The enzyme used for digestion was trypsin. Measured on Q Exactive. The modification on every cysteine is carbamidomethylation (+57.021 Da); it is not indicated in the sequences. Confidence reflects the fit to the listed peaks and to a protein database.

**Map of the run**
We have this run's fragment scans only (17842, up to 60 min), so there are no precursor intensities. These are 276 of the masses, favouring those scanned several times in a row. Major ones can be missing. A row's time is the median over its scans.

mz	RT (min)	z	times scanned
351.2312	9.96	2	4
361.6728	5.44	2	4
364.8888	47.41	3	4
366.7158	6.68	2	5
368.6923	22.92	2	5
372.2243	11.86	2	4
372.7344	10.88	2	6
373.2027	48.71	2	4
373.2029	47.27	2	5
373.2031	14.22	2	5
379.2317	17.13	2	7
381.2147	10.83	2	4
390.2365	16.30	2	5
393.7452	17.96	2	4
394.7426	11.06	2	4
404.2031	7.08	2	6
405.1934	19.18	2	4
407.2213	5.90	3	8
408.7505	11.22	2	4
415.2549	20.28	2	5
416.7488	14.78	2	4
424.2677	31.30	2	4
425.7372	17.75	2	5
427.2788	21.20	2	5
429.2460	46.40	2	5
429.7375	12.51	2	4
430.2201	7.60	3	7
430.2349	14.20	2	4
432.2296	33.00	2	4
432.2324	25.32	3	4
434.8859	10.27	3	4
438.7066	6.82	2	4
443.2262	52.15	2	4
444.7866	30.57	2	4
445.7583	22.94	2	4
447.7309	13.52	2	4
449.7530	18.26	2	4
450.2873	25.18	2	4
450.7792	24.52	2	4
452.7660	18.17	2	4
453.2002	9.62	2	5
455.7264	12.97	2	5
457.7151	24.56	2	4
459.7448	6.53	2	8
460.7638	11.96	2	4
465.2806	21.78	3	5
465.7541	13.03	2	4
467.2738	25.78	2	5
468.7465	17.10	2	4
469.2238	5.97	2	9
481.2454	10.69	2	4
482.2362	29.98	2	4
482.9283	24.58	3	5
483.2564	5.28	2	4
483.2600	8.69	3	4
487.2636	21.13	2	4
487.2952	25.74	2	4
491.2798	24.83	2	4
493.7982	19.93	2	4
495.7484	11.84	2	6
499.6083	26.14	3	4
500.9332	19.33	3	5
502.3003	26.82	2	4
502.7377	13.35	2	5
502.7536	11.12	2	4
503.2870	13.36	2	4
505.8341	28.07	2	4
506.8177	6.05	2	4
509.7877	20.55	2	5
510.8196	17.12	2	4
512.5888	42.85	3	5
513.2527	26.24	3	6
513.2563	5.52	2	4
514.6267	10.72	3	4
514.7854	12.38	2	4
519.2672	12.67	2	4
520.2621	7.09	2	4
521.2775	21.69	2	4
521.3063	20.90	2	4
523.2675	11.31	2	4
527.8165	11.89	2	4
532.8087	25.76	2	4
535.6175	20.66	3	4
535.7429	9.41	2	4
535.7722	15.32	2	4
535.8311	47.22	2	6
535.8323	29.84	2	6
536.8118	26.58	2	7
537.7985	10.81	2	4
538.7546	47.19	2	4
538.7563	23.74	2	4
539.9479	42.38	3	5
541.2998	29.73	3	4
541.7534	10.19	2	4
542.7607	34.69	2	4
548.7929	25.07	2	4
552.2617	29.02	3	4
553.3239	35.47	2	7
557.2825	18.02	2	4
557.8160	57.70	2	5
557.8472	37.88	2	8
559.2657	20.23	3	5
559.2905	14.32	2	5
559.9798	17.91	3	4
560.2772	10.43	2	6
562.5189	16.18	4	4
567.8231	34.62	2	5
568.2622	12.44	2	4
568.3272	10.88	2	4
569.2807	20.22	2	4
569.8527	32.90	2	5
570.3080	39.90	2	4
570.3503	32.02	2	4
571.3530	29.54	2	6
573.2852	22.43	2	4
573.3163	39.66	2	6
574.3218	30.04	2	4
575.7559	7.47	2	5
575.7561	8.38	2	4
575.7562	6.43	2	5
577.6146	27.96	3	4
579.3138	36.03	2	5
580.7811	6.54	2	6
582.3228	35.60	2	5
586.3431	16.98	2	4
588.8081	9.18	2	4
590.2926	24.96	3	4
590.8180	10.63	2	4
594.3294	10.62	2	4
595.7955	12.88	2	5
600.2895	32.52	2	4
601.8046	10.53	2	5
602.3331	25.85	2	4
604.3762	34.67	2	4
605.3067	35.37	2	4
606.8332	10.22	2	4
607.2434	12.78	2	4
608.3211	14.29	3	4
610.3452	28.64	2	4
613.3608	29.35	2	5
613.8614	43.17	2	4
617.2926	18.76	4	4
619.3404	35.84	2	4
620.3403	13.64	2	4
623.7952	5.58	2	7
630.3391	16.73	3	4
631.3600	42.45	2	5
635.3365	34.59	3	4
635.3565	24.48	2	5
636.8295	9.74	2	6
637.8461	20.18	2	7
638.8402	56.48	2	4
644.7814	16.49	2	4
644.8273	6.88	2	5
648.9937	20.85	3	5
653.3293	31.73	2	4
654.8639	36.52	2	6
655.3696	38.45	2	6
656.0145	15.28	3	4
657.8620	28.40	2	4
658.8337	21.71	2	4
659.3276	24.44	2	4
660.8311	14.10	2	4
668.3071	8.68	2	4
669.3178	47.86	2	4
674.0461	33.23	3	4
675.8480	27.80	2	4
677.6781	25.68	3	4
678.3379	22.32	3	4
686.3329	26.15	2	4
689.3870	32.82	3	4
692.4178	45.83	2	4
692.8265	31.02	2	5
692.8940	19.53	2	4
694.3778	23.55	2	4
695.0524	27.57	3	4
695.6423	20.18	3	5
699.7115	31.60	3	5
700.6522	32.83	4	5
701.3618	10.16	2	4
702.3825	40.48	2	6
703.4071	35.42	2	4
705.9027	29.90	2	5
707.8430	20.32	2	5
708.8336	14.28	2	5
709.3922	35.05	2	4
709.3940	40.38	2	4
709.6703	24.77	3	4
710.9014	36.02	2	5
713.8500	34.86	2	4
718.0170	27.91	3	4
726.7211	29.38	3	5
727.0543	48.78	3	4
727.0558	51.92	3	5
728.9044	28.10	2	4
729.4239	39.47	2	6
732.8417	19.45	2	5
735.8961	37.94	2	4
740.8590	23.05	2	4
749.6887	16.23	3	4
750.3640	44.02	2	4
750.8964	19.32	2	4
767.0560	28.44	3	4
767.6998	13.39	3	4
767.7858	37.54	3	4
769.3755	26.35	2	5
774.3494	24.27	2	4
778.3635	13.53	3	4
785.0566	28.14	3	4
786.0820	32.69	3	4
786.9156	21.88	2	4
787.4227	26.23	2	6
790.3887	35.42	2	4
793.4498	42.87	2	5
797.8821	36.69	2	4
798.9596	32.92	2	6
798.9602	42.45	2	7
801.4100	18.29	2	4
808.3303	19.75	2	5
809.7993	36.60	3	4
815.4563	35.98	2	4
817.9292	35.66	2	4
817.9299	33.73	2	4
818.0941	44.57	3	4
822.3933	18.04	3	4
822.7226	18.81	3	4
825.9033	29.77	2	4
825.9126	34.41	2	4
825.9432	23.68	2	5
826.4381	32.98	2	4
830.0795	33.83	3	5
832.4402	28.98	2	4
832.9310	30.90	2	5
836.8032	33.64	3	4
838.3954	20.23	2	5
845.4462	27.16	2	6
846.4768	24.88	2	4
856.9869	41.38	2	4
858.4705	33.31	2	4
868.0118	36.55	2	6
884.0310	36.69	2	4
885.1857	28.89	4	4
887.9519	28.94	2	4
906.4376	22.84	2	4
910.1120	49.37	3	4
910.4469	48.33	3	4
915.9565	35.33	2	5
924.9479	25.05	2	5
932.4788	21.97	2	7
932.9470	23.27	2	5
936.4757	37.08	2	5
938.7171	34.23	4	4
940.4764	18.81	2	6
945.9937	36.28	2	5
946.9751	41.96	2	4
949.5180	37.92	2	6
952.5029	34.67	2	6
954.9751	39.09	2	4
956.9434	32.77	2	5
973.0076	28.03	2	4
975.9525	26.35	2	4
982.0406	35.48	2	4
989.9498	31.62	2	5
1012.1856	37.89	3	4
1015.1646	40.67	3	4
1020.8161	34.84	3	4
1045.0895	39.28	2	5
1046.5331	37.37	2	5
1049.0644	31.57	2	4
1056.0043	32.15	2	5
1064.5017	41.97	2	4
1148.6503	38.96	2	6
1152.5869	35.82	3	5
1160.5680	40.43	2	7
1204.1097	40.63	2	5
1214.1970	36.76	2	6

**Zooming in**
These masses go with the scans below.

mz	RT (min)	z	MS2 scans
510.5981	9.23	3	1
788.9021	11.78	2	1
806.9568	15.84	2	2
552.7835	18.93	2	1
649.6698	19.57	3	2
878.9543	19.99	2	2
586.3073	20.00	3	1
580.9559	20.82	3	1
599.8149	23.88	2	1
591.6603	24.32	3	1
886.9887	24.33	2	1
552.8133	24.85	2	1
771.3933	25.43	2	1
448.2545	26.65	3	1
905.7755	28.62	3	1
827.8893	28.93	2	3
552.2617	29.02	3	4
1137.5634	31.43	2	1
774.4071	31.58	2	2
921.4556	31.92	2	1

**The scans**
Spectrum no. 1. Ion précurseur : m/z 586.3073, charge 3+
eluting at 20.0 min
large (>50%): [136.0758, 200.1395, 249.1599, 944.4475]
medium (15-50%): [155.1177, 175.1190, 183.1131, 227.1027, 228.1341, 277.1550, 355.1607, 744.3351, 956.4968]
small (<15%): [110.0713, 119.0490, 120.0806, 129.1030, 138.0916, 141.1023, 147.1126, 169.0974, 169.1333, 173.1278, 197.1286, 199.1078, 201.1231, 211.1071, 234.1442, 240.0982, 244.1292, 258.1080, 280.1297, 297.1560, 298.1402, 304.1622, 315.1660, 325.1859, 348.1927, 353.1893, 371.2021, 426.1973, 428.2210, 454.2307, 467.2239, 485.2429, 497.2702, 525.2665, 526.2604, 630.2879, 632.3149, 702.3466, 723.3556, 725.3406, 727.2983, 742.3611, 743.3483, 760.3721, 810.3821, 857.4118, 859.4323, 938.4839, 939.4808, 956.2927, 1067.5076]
Candidate: YIAPEQVPVQFGGHSK
Chance of being right: 99%
Fragment assignments:
m/z 147.1126: y1
m/z 234.1442: y2
m/z 371.2021: y3
m/z 428.2210: y4
m/z 485.2429: y5
m/z 632.3149: y6
m/z 760.3721: y7
m/z 859.4323: y8
m/z 956.4968: y9
m/z 277.1550: b2
m/z 348.1927: b3
m/z 702.3466: b6
m/z 129.1030: y1-18
m/z 353.1893: y3-18
m/z 742.3611: y7-18
m/z 743.3483: y7-17
m/z 938.4839: y9-18
m/z 939.4808: y9-17
m/z 249.1599: a2
m/z 280.1297: internal APE-18
m/z 298.1402: internal APE
m/z 325.1859: internal QVP
m/z 355.1607: internal PEQ
m/z 426.1973: internal APEQ
m/z 454.2307: internal PEQV
m/z 110.0713: imm. H
m/z 120.0806: imm. F
m/z 136.0758: imm. Y

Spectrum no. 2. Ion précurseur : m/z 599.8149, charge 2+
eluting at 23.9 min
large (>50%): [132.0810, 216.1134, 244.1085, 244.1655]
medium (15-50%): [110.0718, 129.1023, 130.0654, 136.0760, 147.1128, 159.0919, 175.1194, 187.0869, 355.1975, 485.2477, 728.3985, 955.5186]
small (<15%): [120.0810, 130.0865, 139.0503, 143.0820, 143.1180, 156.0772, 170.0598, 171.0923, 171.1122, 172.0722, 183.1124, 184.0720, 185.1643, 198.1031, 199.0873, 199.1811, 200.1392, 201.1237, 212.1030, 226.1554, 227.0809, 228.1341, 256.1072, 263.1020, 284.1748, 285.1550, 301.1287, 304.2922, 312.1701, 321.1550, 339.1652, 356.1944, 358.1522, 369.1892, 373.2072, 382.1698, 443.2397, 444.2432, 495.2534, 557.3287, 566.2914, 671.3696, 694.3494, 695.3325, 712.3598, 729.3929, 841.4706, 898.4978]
Candidate: GWGGLGNLAEPK
Chance of being right: 99%
Fragment assignments:
m/z 147.1128: y1
m/z 244.1655: y2
m/z 373.2072: y3
m/z 444.2432: y4
m/z 557.3287: y5
m/z 671.3696: y6
m/z 728.3985: y7
m/z 841.4706: y8
m/z 898.4978: y9
m/z 955.5186: y10
m/z 244.1085: b2
m/z 301.1287: b3
m/z 358.1522: b4
m/z 129.1023: y1-18
m/z 130.0865: y1-17
m/z 226.1554: y2-18
m/z 355.1975: y3-18
m/z 216.1134: a2
m/z 143.1180: internal GL-28
m/z 171.1122: internal GL
m/z 172.0722: internal GN
m/z 200.1392: internal NL-28
m/z 228.1341: internal NL
m/z 285.1550: internal LGN
m/z 356.1944: internal GNLA
m/z 159.0919: imm. W

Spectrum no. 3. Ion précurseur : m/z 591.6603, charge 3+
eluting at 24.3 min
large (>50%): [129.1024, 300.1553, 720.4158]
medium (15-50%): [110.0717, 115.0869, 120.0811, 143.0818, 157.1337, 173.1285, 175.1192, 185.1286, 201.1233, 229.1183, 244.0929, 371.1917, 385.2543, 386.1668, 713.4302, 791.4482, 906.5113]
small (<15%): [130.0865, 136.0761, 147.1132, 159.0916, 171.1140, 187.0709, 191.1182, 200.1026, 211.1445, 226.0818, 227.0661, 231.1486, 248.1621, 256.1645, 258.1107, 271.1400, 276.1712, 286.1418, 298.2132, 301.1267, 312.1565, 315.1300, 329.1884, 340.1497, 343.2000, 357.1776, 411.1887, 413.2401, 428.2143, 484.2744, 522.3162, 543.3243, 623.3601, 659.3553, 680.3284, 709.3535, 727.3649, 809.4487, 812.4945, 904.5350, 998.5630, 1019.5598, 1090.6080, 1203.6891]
Candidate: AAQDIALADLAPTHPIR
Chance of being right: 99%
Fragment assignments:
m/z 175.1192: y1
m/z 385.2543: y3
m/z 522.3162: y4
m/z 623.3601: y5
m/z 720.4158: y6
m/z 791.4482: y7
m/z 904.5350: y8
m/z 1019.5598: y9
m/z 1090.6080: y10
m/z 1203.6891: y11
m/z 143.0818: b2
m/z 271.1400: b3
m/z 386.1668: b4
m/z 115.0869: a2
m/z 256.1645: internal ALA
m/z 298.2132: internal IAL
m/z 315.1300: internal AQD
m/z 357.1776: internal QDI
m/z 413.2401: internal DIAL
m/z 428.2143: internal AQDI
m/z 110.0717: imm. H
Probably mixed in: LADAVGLTLGPR (2+, m/z 591.85): b2 185.1286, b3 300.1553, b4 371.1917, y5 543.3243, y7 713.4302, y8 812.4945, y10 998.5630

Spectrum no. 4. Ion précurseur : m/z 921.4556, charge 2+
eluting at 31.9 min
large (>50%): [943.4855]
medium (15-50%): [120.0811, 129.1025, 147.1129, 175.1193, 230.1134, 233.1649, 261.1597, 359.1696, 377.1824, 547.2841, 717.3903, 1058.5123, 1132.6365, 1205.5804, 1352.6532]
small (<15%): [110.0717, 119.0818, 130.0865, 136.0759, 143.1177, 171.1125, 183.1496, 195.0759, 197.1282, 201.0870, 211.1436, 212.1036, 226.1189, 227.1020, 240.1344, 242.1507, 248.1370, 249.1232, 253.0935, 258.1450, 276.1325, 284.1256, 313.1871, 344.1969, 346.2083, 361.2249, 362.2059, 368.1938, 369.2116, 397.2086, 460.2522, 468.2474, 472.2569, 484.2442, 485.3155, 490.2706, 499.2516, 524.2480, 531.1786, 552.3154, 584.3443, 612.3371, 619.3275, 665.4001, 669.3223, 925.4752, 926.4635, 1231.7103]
Candidate: IFTQFFDPEGISNAQK
Chance of being right: 99%
Fragment assignments:
m/z 147.1129: y1
m/z 346.2083: y3
m/z 460.2522: y4
m/z 547.2841: y5
m/z 717.3903: y7
m/z 943.4855: y9
m/z 1058.5123: y10
m/z 1205.5804: y11
m/z 1352.6532: y12
m/z 261.1597: b2
m/z 362.2059: b3
m/z 490.2706: b4
m/z 129.1025: y1-18
m/z 130.0865: y1-17
m/z 258.1450: y2-17
m/z 925.4752: y9-18
m/z 926.4635: y9-17
m/z 344.1969: b3-18
m/z 472.2569: b4-18
m/z 619.3275: b5-18
m/z 233.1649: a2
m/z 143.1177: internal GI-28
m/z 171.1125: internal GI
m/z 212.1036: internal TQ-18
m/z 227.1020: internal PE
m/z 230.1134: internal TQ
m/z 249.1232: internal FT
m/z 276.1325: internal QF
m/z 284.1256: internal PEG
m/z 359.1696: internal FTQ-18
m/z 377.1824: internal FTQ
m/z 397.2086: internal PEGI
m/z 484.2442: internal PEGIS
m/z 524.2480: internal FTQF
m/z 120.0811: imm. F

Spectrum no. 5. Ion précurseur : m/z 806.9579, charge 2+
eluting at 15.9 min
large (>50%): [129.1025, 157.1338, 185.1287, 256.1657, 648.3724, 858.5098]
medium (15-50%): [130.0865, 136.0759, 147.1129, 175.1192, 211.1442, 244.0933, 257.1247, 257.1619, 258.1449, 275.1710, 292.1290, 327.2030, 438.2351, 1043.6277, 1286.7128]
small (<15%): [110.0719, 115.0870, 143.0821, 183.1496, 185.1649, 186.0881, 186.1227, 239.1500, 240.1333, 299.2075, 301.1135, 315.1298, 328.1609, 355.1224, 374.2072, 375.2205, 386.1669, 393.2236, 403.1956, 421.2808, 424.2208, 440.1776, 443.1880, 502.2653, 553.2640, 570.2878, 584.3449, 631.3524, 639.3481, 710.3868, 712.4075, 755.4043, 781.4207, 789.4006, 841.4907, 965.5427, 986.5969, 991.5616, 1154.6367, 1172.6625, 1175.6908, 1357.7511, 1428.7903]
Candidate: none found

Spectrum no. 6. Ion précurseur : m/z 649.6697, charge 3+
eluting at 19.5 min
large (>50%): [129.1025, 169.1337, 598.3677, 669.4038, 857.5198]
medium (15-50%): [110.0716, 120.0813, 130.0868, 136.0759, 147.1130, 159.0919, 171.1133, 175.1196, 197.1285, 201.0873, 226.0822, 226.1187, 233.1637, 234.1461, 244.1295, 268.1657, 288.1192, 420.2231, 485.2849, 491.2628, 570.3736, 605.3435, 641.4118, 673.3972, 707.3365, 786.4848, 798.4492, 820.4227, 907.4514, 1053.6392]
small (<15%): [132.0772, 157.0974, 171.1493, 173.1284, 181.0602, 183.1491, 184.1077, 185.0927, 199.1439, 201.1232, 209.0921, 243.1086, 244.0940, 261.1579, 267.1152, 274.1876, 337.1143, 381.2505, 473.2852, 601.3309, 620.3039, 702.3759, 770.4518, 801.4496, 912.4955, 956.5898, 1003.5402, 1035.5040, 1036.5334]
Candidate: RVTAGLAENQSLSEAWSK
Chance of being right: 99%
Fragment assignments:
m/z 147.1130: y1
m/z 234.1461: y2
m/z 420.2231: y3
m/z 491.2628: y4
m/z 620.3039: y5
m/z 707.3365: y6
m/z 820.4227: y7
m/z 907.4514: y8
m/z 1035.5040: y9
m/z 485.2849: b5
m/z 598.3677: b6
m/z 669.4038: b7
m/z 798.4492: b8
m/z 912.4955: b9
m/z 129.1025: y1-18
m/z 130.0868: y1-17
m/z 570.3736: a6
m/z 641.4118: a7
m/z 770.4518: a8
m/z 288.1192: internal SEA
m/z 159.0919: imm. W
Probably mixed in: DKPVALSIVQAR (2+, m/z 648.88): y1 175.1196, b2 244.1295, y4 473.2852, y6 673.3972, y7 786.4848, y8 857.5198, y9 956.5898, y10 1053.6392

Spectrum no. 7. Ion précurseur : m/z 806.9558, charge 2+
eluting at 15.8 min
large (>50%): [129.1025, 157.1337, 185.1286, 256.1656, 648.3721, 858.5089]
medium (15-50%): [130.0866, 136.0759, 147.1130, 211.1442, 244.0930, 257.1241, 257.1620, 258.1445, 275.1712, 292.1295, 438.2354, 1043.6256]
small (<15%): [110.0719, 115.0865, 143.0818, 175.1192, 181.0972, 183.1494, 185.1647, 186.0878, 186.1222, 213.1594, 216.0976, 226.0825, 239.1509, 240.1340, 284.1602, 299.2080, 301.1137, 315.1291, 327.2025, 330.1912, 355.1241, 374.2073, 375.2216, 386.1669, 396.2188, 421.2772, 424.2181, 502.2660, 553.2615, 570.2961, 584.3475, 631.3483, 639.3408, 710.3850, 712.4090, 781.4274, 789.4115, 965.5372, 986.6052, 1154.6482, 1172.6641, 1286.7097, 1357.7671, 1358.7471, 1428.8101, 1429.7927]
Candidate: no peptide assigned

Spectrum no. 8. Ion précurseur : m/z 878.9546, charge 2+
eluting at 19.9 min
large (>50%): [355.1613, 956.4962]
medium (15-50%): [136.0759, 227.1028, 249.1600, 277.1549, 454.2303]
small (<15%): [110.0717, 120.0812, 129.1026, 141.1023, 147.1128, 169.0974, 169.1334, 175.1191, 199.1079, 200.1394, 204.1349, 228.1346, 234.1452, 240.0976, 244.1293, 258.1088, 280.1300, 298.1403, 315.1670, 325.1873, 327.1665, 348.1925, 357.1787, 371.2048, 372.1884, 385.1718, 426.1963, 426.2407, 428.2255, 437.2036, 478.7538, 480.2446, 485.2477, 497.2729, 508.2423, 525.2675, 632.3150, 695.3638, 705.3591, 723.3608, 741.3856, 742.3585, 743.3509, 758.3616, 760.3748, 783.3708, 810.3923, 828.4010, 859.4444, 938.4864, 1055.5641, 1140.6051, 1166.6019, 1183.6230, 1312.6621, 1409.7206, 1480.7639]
The same neutral mass as scan 1, at another charge and at about the same time. Recurring here: scan 1's y2, y3, y4, y5, y6, y7, y8 and y9.
Candidate: YIAPEQVPVQFGGHSK
Chance of being right: 99%
Fragment assignments:
m/z 147.1128: y1
m/z 234.1452: y2
m/z 371.2048: y3
m/z 428.2255: y4
m/z 485.2477: y5
m/z 632.3150: y6
m/z 760.3748: y7
m/z 859.4444: y8
m/z 956.4962: y9
m/z 478.7538: y9(2+)
m/z 1055.5641: y10
m/z 1183.6230: y11
m/z 1312.6621: y12
m/z 1409.7206: y13
m/z 705.3591: y13(2+)
m/z 1480.7639: y14
m/z 277.1549: b2
m/z 348.1925: b3
m/z 129.1026: y1-18
m/z 742.3585: y7-18
m/z 743.3509: y7-17
m/z 938.4864: y9-18
m/z 1166.6019: y11-17
m/z 249.1600: a2
m/z 141.1023: internal AP-28
m/z 169.0974: internal AP
m/z 199.1079: internal PE-28
m/z 200.1394: internal QV-28
m/z 227.1028: internal PE
m/z 228.1346: internal QV
m/z 240.0976: internal EQ-18
m/z 258.1088: internal EQ
m/z 280.1300: internal APE-18
m/z 298.1403: internal APE
m/z 325.1873: internal QVP
m/z 355.1613: internal PEQ
m/z 357.1787: internal EQV
m/z 426.1963: internal APEQ
m/z 454.2303: internal PEQV
m/z 110.0717: imm. H
m/z 120.0812: imm. F
m/z 136.0759: imm. Y

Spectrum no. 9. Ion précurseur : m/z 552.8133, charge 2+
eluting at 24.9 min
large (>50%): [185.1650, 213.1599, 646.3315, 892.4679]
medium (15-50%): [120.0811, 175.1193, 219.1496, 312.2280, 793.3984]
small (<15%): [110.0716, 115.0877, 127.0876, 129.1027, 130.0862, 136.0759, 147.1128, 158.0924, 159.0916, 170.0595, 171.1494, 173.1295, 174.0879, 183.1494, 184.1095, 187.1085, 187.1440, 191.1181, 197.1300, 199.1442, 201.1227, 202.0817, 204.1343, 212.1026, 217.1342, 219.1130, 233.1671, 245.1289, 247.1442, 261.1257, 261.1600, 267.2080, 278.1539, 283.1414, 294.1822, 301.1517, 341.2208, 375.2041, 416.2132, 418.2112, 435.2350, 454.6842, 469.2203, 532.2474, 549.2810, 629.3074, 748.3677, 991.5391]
Candidate: LVVFPNPYR
Chance of being right: 99%
Fragment assignments:
m/z 175.1193: y1
m/z 435.2350: y3
m/z 549.2810: y4
m/z 646.3315: y5
m/z 793.3984: y6
m/z 892.4679: y7
m/z 991.5391: y8
m/z 213.1599: b2
m/z 312.2280: b3
m/z 158.0924: y1-17
m/z 418.2112: y3-17
m/z 532.2474: y4-17
m/z 629.3074: y5-17
m/z 185.1650: a2
m/z 171.1494: internal VV-28
m/z 184.1095: internal PN-28
m/z 199.1442: internal VV
m/z 212.1026: internal PN
m/z 217.1342: internal FP-28
m/z 219.1496: internal VF-28
m/z 245.1289: internal FP
m/z 247.1442: internal VF
m/z 261.1257: internal PY
m/z 120.0811: imm. F
m/z 136.0759: imm. Y

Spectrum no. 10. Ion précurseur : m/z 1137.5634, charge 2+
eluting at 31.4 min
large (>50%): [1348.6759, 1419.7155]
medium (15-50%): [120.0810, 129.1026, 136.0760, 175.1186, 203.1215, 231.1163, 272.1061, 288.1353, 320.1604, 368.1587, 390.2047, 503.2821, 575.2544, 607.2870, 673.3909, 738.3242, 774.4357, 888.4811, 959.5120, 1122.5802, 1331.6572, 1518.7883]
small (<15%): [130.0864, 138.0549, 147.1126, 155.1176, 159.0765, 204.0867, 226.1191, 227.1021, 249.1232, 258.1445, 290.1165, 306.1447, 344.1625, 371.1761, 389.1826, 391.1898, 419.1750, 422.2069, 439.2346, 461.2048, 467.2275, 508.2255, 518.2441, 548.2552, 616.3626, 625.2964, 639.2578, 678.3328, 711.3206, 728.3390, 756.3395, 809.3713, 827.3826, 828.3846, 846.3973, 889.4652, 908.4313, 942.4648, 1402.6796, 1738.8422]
Candidate: VMGTFGYVAPEYANTGLLNEK
Chance of being right: 99%
Fragment assignments:
m/z 147.1126: y1
m/z 390.2047: y3
m/z 503.2821: y4
m/z 616.3626: y5
m/z 673.3909: y6
m/z 774.4357: y7
m/z 888.4811: y8
m/z 959.5120: y9
m/z 1122.5802: y10
m/z 1348.6759: y12
m/z 1419.7155: y13
m/z 1518.7883: y14
m/z 1738.8422: y16
m/z 231.1163: b2
m/z 288.1353: b3
m/z 389.1826: b4
m/z 756.3395: b7
m/z 129.1026: y1-18
m/z 130.0864: y1-17
m/z 258.1445: y2-18
m/z 1331.6572: y12-17
m/z 1402.6796: y13-17
m/z 371.1761: b4-18
m/z 518.2441: b5-18
m/z 738.3242: b7-18
m/z 908.4313: b9-18
m/z 203.1215: a2
m/z 728.3390: a7
m/z 159.0765: internal GT
m/z 227.1021: internal PE
m/z 249.1232: internal TF
m/z 272.1061: internal MGT-18
m/z 290.1165: internal MGT
m/z 306.1447: internal GTF
m/z 320.1604: internal GYV
m/z 368.1587: internal FGY
m/z 461.2048: internal APEY
m/z 467.2275: internal FGYV
m/z 120.0810: imm. F
m/z 136.0760: imm. Y

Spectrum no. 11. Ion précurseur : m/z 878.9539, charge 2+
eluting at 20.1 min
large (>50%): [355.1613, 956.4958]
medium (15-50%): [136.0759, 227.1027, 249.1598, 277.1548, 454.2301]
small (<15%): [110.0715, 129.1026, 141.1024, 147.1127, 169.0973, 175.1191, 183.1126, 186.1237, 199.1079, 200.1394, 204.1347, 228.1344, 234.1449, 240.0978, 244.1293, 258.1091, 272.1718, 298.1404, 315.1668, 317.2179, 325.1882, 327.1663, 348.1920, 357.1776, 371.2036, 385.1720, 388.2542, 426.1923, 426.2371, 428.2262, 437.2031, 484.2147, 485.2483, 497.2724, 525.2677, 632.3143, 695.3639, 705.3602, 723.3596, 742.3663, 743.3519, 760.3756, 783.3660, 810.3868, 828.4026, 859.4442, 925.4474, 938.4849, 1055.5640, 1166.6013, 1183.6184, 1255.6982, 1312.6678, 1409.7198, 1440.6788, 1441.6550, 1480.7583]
Same precursor as scan 8 and at about the same time. The peaks in common include scan 8's y8, y9, y10, y11, y12, y13, y13(2+) and y14.
Candidate: YIAPEQVPVQFGGHSK
Chance of being right: 99%
Fragment assignments:
m/z 147.1127: y1
m/z 234.1449: y2
m/z 371.2036: y3
m/z 428.2262: y4
m/z 485.2483: y5
m/z 632.3143: y6
m/z 760.3756: y7
m/z 859.4442: y8
m/z 956.4958: y9
m/z 1055.5640: y10
m/z 1183.6184: y11
m/z 1312.6678: y12
m/z 1409.7198: y13
m/z 705.3602: y13(2+)
m/z 1480.7583: y14
m/z 277.1548: b2
m/z 348.1920: b3
m/z 129.1026: y1-18
m/z 742.3663: y7-18
m/z 743.3519: y7-17
m/z 938.4849: y9-18
m/z 1166.6013: y11-17
m/z 249.1598: a2
m/z 141.1024: internal AP-28
m/z 169.0973: internal AP
m/z 199.1079: internal PE-28
m/z 200.1394: internal QV-28
m/z 227.1027: internal PE
m/z 228.1344: internal QV
m/z 240.0978: internal EQ-18
m/z 258.1091: internal EQ
m/z 298.1404: internal APE
m/z 325.1882: internal QVP
m/z 355.1613: internal PEQ
m/z 357.1776: internal EQV
m/z 454.2301: internal PEQV
m/z 110.0715: imm. H
m/z 136.0759: imm. Y

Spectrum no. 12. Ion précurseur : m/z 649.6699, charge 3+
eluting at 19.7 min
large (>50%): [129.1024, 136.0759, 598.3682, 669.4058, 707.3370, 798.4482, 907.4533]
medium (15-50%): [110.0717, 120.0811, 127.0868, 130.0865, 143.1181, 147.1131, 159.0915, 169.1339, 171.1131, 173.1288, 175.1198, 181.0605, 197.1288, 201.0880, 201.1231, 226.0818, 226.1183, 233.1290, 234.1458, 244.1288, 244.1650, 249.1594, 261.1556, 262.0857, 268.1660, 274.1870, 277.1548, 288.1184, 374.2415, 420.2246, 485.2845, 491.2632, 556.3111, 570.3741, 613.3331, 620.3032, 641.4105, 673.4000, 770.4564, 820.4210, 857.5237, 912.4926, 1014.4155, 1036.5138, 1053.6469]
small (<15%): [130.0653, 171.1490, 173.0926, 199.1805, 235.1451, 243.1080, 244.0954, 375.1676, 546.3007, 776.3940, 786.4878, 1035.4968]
The same precursor as scan 6 and at about the same time. Shared peaks include that scan's y1, y2, y3, y4, y5, y6, y7 and y8.
Candidate: RVTAGLAENQSLSEAWSK
Chance of being right: 99%
Fragment assignments:
m/z 147.1131: y1
m/z 234.1458: y2
m/z 420.2246: y3
m/z 491.2632: y4
m/z 620.3032: y5
m/z 707.3370: y6
m/z 820.4210: y7
m/z 907.4533: y8
m/z 485.2845: b5
m/z 598.3682: b6
m/z 669.4058: b7
m/z 798.4482: b8
m/z 912.4926: b9
m/z 129.1024: y1-18
m/z 130.0865: y1-17
m/z 120.0811: b2-17(2+)
m/z 570.3741: a6
m/z 641.4105: a7
m/z 770.4564: a8
m/z 288.1184: internal SEA
m/z 159.0915: imm. W
Probably mixed in: DKPVALSIVQAR (2+, m/z 648.88): y1 175.1198, b2 244.1288, y6 673.4000, y7 786.4878, y8 857.5237, y10 1053.6469

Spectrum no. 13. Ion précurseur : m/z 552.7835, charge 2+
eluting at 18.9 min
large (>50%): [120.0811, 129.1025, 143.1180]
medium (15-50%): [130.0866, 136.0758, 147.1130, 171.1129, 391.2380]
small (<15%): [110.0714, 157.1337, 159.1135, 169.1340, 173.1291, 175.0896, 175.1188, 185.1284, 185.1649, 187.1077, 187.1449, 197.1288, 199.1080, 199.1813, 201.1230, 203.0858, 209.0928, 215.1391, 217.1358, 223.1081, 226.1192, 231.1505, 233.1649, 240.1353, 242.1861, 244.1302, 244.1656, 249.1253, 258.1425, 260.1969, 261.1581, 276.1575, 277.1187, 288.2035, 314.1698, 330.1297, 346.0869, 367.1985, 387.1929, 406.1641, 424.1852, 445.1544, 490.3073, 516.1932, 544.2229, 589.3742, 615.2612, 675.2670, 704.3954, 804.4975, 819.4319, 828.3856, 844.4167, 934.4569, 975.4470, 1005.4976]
Candidate: VADDDVVMIK
Chance of being right: 99%
Fragment assignments:
m/z 147.1130: y1
m/z 260.1969: y2
m/z 391.2380: y3
m/z 490.3073: y4
m/z 589.3742: y5
m/z 704.3954: y6
m/z 819.4319: y7
m/z 934.4569: y8
m/z 1005.4976: y9
m/z 171.1129: b2
m/z 516.1932: b5
m/z 615.2612: b6
m/z 129.1025: y1-18
m/z 130.0866: y1-17
m/z 242.1861: y2-18
m/z 143.1180: a2
m/z 258.1425: a3
m/z 314.1698: internal DVV
m/z 330.1297: internal DDV
m/z 346.0869: internal DDD
m/z 445.1544: internal DDDV

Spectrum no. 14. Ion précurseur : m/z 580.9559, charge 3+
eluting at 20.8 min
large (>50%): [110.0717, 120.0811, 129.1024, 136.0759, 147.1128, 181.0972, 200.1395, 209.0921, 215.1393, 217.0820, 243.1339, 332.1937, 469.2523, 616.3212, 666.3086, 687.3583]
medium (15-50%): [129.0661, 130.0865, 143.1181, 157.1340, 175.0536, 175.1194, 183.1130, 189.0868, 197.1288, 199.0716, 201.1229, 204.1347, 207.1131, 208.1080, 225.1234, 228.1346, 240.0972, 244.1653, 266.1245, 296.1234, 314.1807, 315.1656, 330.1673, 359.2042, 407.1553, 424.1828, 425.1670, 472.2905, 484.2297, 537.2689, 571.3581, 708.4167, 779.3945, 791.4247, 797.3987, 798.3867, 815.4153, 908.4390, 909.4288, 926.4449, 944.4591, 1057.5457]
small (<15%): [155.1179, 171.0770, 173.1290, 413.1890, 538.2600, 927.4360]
Candidate: QPSELELEQAFHQGK
Chance of being right: 99%
Fragment assignments:
m/z 147.1128: y1
m/z 204.1347: y2
m/z 332.1937: y3
m/z 469.2523: y4
m/z 616.3212: y5
m/z 687.3583: y6
m/z 815.4153: y7
m/z 944.4591: y8
m/z 1057.5457: y9
m/z 797.3987: b7
m/z 926.4449: b8
m/z 129.1024: y1-18
m/z 130.0865: y1-17
m/z 314.1807: y3-18
m/z 315.1656: y3-17
m/z 798.3867: y7-17
m/z 927.4360: y8-17
m/z 208.1080: b2-18
m/z 209.0921: b2-17
m/z 296.1234: b3-17
m/z 424.1828: b4-18
m/z 425.1670: b4-17
m/z 537.2689: b5-18
m/z 666.3086: b6-18
m/z 779.3945: b7-18
m/z 908.4390: b8-18
m/z 909.4288: b8-17
m/z 189.0868: internal SE-28
m/z 199.0716: internal SE-18
m/z 215.1393: internal EL-28
m/z 217.0820: internal SE
m/z 225.1234: internal EL-18
m/z 243.1339: internal EL
m/z 266.1245: internal HQ
m/z 330.1673: internal SEL
m/z 484.2297: internal QAFH
m/z 110.0717: imm. H
m/z 120.0811: imm. F

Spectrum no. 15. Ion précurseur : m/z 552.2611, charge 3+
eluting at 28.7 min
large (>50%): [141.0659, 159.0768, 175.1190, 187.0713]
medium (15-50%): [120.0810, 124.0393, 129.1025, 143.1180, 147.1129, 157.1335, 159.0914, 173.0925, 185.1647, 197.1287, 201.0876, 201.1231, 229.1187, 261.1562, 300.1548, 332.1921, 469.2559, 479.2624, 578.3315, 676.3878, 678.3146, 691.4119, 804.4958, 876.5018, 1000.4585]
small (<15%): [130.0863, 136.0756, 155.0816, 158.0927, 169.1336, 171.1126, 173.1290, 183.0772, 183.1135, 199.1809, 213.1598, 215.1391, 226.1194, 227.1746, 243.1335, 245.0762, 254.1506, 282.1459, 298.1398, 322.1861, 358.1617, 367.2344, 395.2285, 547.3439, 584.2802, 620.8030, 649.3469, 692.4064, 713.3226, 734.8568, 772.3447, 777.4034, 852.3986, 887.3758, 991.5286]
Candidate: GELDELEREDFFR
Chance of being right: 99%
Fragment assignments:
m/z 175.1190: y1
m/z 322.1861: y2
m/z 469.2559: y3
m/z 584.2802: y4
m/z 713.3226: y5
m/z 620.8030: y9(2+)
m/z 678.3146: y10(2+)
m/z 734.8568: y11(2+)
m/z 187.0713: b2
m/z 300.1548: b3
m/z 158.0927: y1-17
m/z 852.3986: y6-17
m/z 282.1459: b3-18
m/z 159.0768: a2
m/z 358.1617: internal ELD
m/z 120.0810: imm. F
Probably mixed in: EAVLLVFANK (2+, m/z 552.33): y1 147.1129, b2 201.0876, y2 261.1562, y3 332.1921, y4 479.2624, y5 578.3315, y6 691.4119, y7 804.4958

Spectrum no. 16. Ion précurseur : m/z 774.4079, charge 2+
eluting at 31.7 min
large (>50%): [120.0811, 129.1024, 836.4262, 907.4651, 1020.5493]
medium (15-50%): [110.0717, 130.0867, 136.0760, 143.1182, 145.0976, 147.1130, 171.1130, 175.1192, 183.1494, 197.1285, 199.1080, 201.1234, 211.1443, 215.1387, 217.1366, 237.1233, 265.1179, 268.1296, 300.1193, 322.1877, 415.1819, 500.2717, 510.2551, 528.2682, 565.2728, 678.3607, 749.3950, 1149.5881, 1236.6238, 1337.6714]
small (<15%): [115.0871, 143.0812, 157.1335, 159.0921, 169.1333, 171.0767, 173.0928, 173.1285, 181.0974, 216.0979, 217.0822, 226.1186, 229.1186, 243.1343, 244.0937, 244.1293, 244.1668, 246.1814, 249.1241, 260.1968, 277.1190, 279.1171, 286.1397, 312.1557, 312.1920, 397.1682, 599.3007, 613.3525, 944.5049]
Candidate: LPTSEIASAINEFR
Chance of being right: 99%
Fragment assignments:
m/z 175.1192: y1
m/z 322.1877: y2
m/z 565.2728: y4
m/z 678.3607: y5
m/z 749.3950: y6
m/z 836.4262: y7
m/z 907.4651: y8
m/z 1020.5493: y9
m/z 1149.5881: y10
m/z 1236.6238: y11
m/z 1337.6714: y12
m/z 211.1443: b2
m/z 312.1920: b3
m/z 528.2682: b5
m/z 510.2551: b5-18
m/z 183.1494: a2
m/z 500.2717: a5
m/z 171.1130: internal PT-28
m/z 181.0974: internal PT-18
m/z 199.1080: internal PT
m/z 215.1387: internal EI-28
m/z 216.0979: internal NE-28
m/z 217.0822: internal SE
m/z 243.1343: internal EI
m/z 244.0937: internal NE
m/z 249.1241: internal EF-28
m/z 268.1296: internal PTS-18
m/z 277.1190: internal EF
m/z 286.1397: internal PTS
m/z 415.1819: internal PTSE
m/z 599.3007: internal PTSEIA
m/z 120.0811: imm. F

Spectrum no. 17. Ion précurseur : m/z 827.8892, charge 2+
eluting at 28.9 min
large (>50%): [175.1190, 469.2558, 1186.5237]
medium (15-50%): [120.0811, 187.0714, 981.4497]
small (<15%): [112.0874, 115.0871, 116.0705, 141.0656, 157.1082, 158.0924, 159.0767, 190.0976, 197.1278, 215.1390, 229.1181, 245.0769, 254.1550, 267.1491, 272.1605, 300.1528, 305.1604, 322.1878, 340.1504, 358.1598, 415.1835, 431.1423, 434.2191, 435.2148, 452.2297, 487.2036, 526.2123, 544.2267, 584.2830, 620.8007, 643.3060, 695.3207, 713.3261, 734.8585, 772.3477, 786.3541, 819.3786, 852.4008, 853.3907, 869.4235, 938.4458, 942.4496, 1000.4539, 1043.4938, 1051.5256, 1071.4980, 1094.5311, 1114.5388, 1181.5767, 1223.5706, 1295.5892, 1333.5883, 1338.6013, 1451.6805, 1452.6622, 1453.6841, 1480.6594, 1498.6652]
The same neutral mass as scan 15, at another charge and at about the same time. The peaks in common include that scan's b3, y1, y2, y3, y4, y5, y9(2+) and y11(2+).
Candidate: GELDELEREDFFR
Chance of being right: 99%
Fragment assignments:
m/z 175.1190: y1
m/z 322.1878: y2
m/z 469.2558: y3
m/z 584.2830: y4
m/z 713.3261: y5
m/z 869.4235: y6
m/z 435.2148: y6(2+)
m/z 620.8007: y9(2+)
m/z 734.8585: y11(2+)
m/z 187.0714: b2
m/z 300.1528: b3
m/z 415.1835: b4
m/z 544.2267: b5
m/z 786.3541: b7
m/z 942.4496: b8
m/z 1071.4980: b9
m/z 1186.5237: b10
m/z 1333.5883: b11
m/z 1480.6594: b12
m/z 157.1082: y1-18
m/z 158.0924: y1-17
m/z 305.1604: y2-17
m/z 452.2297: y3-17
m/z 695.3207: y5-18
m/z 852.4008: y6-17
m/z 981.4497: y7-17
m/z 1094.5311: y8-17
m/z 1223.5706: y9-17
m/z 1338.6013: y10-17
m/z 1451.6805: y11-17
m/z 526.2123: b5-18
m/z 159.0767: a2
m/z 272.1605: a3
m/z 1043.4938: a9
m/z 1452.6622: a12
m/z 819.3786: precursor-17(2+)
m/z 229.1181: internal LD
m/z 245.0769: internal DE
m/z 340.1504: internal ELD-18
m/z 358.1598: internal ELD
m/z 487.2036: internal ELDE
m/z 112.0874: imm. R-17
m/z 120.0811: imm. F

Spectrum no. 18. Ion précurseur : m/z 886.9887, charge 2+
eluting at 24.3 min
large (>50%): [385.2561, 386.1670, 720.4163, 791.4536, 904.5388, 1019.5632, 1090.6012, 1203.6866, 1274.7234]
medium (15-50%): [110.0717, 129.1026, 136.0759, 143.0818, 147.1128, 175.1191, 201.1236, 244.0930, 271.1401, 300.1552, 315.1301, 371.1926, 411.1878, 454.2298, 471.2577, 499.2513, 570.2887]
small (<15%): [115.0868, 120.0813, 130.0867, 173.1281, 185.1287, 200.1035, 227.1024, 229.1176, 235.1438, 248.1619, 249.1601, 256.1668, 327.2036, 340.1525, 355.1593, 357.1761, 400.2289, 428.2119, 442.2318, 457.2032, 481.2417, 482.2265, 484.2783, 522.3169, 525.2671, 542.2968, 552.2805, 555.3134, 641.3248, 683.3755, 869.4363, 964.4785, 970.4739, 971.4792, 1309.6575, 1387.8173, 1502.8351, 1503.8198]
The same neutral mass as scan 3, at another charge and at about the same time. Shared peaks include that scan's y3, y4, y6, y7, y8, y9, y10 and y11.
Candidate: AAQDIALADLAPTHPIR
Chance of being right: 99%
Fragment assignments:
m/z 175.1191: y1
m/z 385.2561: y3
m/z 522.3169: y4
m/z 720.4163: y6
m/z 791.4536: y7
m/z 904.5388: y8
m/z 1019.5632: y9
m/z 1090.6012: y10
m/z 1203.6866: y11
m/z 1274.7234: y12
m/z 1387.8173: y13
m/z 1502.8351: y14
m/z 143.0818: b2
m/z 271.1401: b3
m/z 386.1670: b4
m/z 499.2513: b5
m/z 570.2887: b6
m/z 683.3755: b7
m/z 869.4363: b9
m/z 481.2417: b5-18
m/z 482.2265: b5-17
m/z 552.2805: b6-18
m/z 115.0868: a2
m/z 471.2577: a5
m/z 542.2968: a6
m/z 185.1287: internal IA
m/z 200.1035: internal AQ
m/z 201.1236: internal DI-28
m/z 229.1176: internal DI
m/z 244.0930: internal QD
m/z 256.1668: internal ALA
m/z 300.1552: internal DIA
m/z 315.1301: internal AQD
m/z 357.1761: internal QDI
m/z 371.1926: internal ALAD
m/z 428.2119: internal AQDI
m/z 110.0717: imm. H

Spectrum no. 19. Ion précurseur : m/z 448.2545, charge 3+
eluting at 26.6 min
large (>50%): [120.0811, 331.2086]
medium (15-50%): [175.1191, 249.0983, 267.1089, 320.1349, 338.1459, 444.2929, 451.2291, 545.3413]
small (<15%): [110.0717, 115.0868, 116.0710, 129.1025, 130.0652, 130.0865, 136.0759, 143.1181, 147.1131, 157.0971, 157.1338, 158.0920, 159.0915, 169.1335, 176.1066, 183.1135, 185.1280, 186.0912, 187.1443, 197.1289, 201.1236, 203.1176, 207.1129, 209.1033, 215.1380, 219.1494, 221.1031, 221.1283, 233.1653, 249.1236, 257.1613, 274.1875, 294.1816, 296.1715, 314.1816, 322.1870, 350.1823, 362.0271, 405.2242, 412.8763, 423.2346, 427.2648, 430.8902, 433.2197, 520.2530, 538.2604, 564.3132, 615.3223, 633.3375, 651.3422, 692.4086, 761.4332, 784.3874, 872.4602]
Candidate: EHALLSFTLGVR
Chance of being right: 99%
Fragment assignments:
m/z 175.1191: y1
m/z 274.1875: y2
m/z 331.2086: y3
m/z 444.2929: y4
m/z 545.3413: y5
m/z 692.4086: y6
m/z 267.1089: b2
m/z 338.1459: b3
m/z 451.2291: b4
m/z 564.3132: b5
m/z 651.3422: b6
m/z 158.0920: y1-17
m/z 257.1613: y2-17
m/z 314.1816: y3-17
m/z 427.2648: y4-17
m/z 761.4332: y7-18
m/z 249.0983: b2-18
m/z 320.1349: b3-18
m/z 433.2197: b4-18
m/z 633.3375: b6-18
m/z 423.2346: a4
m/z 129.1025: internal GV-28
m/z 157.0971: internal GV
m/z 157.1338: internal AL-28
m/z 183.1135: internal LS-18
m/z 185.1280: internal AL
m/z 187.1443: internal TL-28
m/z 197.1289: internal TL-18
m/z 201.1236: internal LS
m/z 209.1033: internal HA
m/z 215.1380: internal TL
m/z 221.1283: internal FT-28
m/z 249.1236: internal FT
m/z 322.1870: internal HAL
m/z 110.0717: imm. H
m/z 120.0811: imm. F

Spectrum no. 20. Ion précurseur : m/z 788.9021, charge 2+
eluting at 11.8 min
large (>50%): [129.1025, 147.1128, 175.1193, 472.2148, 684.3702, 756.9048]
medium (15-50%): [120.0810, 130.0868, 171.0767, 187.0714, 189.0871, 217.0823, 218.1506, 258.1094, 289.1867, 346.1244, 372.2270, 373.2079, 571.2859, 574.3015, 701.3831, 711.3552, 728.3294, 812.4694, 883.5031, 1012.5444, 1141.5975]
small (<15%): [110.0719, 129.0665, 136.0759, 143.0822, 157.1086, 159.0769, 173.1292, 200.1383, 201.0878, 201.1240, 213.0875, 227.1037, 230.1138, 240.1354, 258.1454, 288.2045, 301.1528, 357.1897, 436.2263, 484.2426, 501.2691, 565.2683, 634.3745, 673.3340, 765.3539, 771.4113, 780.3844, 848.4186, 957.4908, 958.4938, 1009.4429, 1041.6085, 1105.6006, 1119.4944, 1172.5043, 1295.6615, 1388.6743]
Candidate: RAEDVLKSEEMAAK
Chance of being right: 98%
Fragment assignments:
m/z 147.1128: y1
m/z 218.1506: y2
m/z 289.1867: y3
m/z 765.3539: y7
m/z 1105.6006: y10
m/z 357.1897: b3
m/z 472.2148: b4
m/z 571.2859: b5
m/z 684.3702: b6
m/z 812.4694: b7
m/z 129.1025: y1-18
m/z 130.0868: y1-17
m/z 200.1383: y2-18
m/z 201.1240: y2-17
m/z 780.3844: precursor-17(2+)
m/z 346.1244: internal SEE

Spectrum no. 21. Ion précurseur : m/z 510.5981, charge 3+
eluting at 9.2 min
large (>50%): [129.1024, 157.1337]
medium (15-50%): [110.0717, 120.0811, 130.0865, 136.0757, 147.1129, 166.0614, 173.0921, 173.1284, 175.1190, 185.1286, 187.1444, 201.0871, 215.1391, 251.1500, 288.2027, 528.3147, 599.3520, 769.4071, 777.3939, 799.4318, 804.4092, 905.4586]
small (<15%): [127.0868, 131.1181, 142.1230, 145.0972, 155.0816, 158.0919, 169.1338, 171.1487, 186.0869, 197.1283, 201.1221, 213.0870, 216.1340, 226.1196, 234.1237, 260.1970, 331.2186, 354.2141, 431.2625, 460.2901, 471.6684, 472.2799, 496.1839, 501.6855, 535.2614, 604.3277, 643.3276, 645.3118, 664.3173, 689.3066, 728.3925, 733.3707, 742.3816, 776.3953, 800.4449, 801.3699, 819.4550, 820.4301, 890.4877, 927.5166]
Candidate: LAESDSKAEAPGGGLK
Chance of being right: 99%
Fragment assignments:
m/z 147.1129: y1
m/z 260.1970: y2
m/z 431.2625: y5
m/z 216.1340: y5(2+)
m/z 528.3147: y6
m/z 599.3520: y7
m/z 728.3925: y8
m/z 799.4318: y9
m/z 185.1286: b2
m/z 129.1024: y1-18
m/z 130.0865: y1-17
m/z 157.1337: a2
m/z 226.1196: internal APG

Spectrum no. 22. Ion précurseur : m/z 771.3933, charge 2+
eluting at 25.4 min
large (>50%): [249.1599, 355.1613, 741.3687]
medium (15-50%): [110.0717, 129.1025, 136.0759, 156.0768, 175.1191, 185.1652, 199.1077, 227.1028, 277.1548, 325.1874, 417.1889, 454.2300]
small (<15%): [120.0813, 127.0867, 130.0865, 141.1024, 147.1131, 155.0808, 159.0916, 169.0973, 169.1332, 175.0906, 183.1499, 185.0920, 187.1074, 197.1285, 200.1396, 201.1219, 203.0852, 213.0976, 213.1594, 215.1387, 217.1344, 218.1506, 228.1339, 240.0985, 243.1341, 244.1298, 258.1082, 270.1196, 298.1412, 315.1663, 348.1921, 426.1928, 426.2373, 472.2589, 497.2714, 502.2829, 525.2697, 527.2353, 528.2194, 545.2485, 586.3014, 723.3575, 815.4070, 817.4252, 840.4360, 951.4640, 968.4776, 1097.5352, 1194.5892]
Against scan 11, this peptide measures about 215.12 Da lighter. The peaks in common include that scan's b2 and b3. Shifted by that mass: scan 11's y3 to 156.0768 (y1 here), y5 to 270.1196 (y3 here), y6 to 417.1889 (y4 here), y7 to 545.2485 (y5 here), y9 to 741.3687 (y7 here).
Candidate: YIAPEQVPVQFGGH
Chance of being right: 99%
Fragment assignments:
m/z 156.0768: y1
m/z 213.0976: y2
m/z 270.1196: y3
m/z 417.1889: y4
m/z 545.2485: y5
m/z 741.3687: y7
m/z 840.4360: y8
m/z 1097.5352: y10
m/z 1194.5892: y11
m/z 277.1548: b2
m/z 348.1921: b3
m/z 528.2194: y5-17
m/z 951.4640: y9-17
m/z 249.1599: a2
m/z 141.1024: internal AP-28
m/z 169.0973: internal AP
m/z 169.1332: internal VP-28
m/z 197.1285: internal VP
m/z 199.1077: internal PE-28
m/z 200.1396: internal QV-28
m/z 227.1028: internal PE
m/z 228.1339: internal QV
m/z 240.0985: internal EQ-18
m/z 258.1082: internal EQ
m/z 298.1412: internal APE
m/z 325.1874: internal QVP
m/z 355.1613: internal PEQ
m/z 454.2300: internal PEQV
m/z 472.2589: internal PVQF
m/z 586.3014: internal PVQFGG
m/z 110.0717: imm. H
m/z 120.0813: imm. F
m/z 136.0759: imm. Y

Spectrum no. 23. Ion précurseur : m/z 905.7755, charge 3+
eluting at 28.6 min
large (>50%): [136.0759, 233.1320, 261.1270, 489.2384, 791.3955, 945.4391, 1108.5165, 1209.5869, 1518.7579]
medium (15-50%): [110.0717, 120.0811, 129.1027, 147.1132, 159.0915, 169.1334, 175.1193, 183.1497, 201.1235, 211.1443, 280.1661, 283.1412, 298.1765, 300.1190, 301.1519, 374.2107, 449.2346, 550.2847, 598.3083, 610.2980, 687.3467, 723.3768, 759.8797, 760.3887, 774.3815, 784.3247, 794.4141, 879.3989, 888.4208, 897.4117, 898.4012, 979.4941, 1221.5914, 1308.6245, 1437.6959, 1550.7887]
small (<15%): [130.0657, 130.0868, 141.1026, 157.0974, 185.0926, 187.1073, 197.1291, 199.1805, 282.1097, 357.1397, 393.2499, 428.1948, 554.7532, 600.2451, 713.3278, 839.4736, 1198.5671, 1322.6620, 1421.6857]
Candidate: VSNPSDGPSGWLPLSLYGNSHTSGSAK
Chance of being right: 99%
Fragment assignments:
m/z 147.1132: y1
m/z 449.2346: y5
m/z 550.2847: y6
m/z 687.3467: y7
m/z 774.3815: y8
m/z 888.4208: y9
m/z 945.4391: y10
m/z 1108.5165: y11
m/z 554.7532: y11(2+)
m/z 1221.5914: y12
m/z 1308.6245: y13
m/z 1421.6857: y14
m/z 1518.7579: y15
m/z 759.8797: y15(2+)
m/z 187.1073: b2
m/z 301.1519: b3
m/z 898.4012: b10
m/z 129.1027: y1-18
m/z 130.0868: y1-17
m/z 201.1235: y2-17
m/z 283.1412: b3-18
m/z 280.1661: internal PLS-18
m/z 282.1097: internal PSD-18
m/z 298.1765: internal PLS
m/z 300.1190: internal PSD
m/z 357.1397: internal PSDG
m/z 428.1948: internal PSGW
m/z 110.0717: imm. H
m/z 136.0759: imm. Y
m/z 159.0915: imm. W

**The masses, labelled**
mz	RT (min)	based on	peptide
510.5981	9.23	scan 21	LAESDSKAEAPGGGLK
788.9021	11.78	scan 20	RAEDVLKSEEMAAK
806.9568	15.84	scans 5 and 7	not assigned
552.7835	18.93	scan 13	VADDDVVMIK
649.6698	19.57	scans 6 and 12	RVTAGLAENQSLSEAWSK
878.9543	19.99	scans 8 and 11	YIAPEQVPVQFGGHSK
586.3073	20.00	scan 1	YIAPEQVPVQFGGHSK
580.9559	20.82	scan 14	QPSELELEQAFHQGK
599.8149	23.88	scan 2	GWGGLGNLAEPK
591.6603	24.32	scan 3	AAQDIALADLAPTHPIR
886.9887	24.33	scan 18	AAQDIALADLAPTHPIR
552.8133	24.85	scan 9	LVVFPNPYR
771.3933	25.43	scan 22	YIAPEQVPVQFGGH
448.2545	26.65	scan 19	EHALLSFTLGVR
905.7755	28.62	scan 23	VSNPSDGPSGWLPLSLYGNSHTSGSAK
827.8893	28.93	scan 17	GELDELEREDFFR
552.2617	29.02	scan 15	GELDELEREDFFR
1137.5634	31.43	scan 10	VMGTFGYVAPEYANTGLLNEK
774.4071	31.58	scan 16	LPTSEIASAINEFR
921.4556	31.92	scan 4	IFTQFFDPEGISNAQK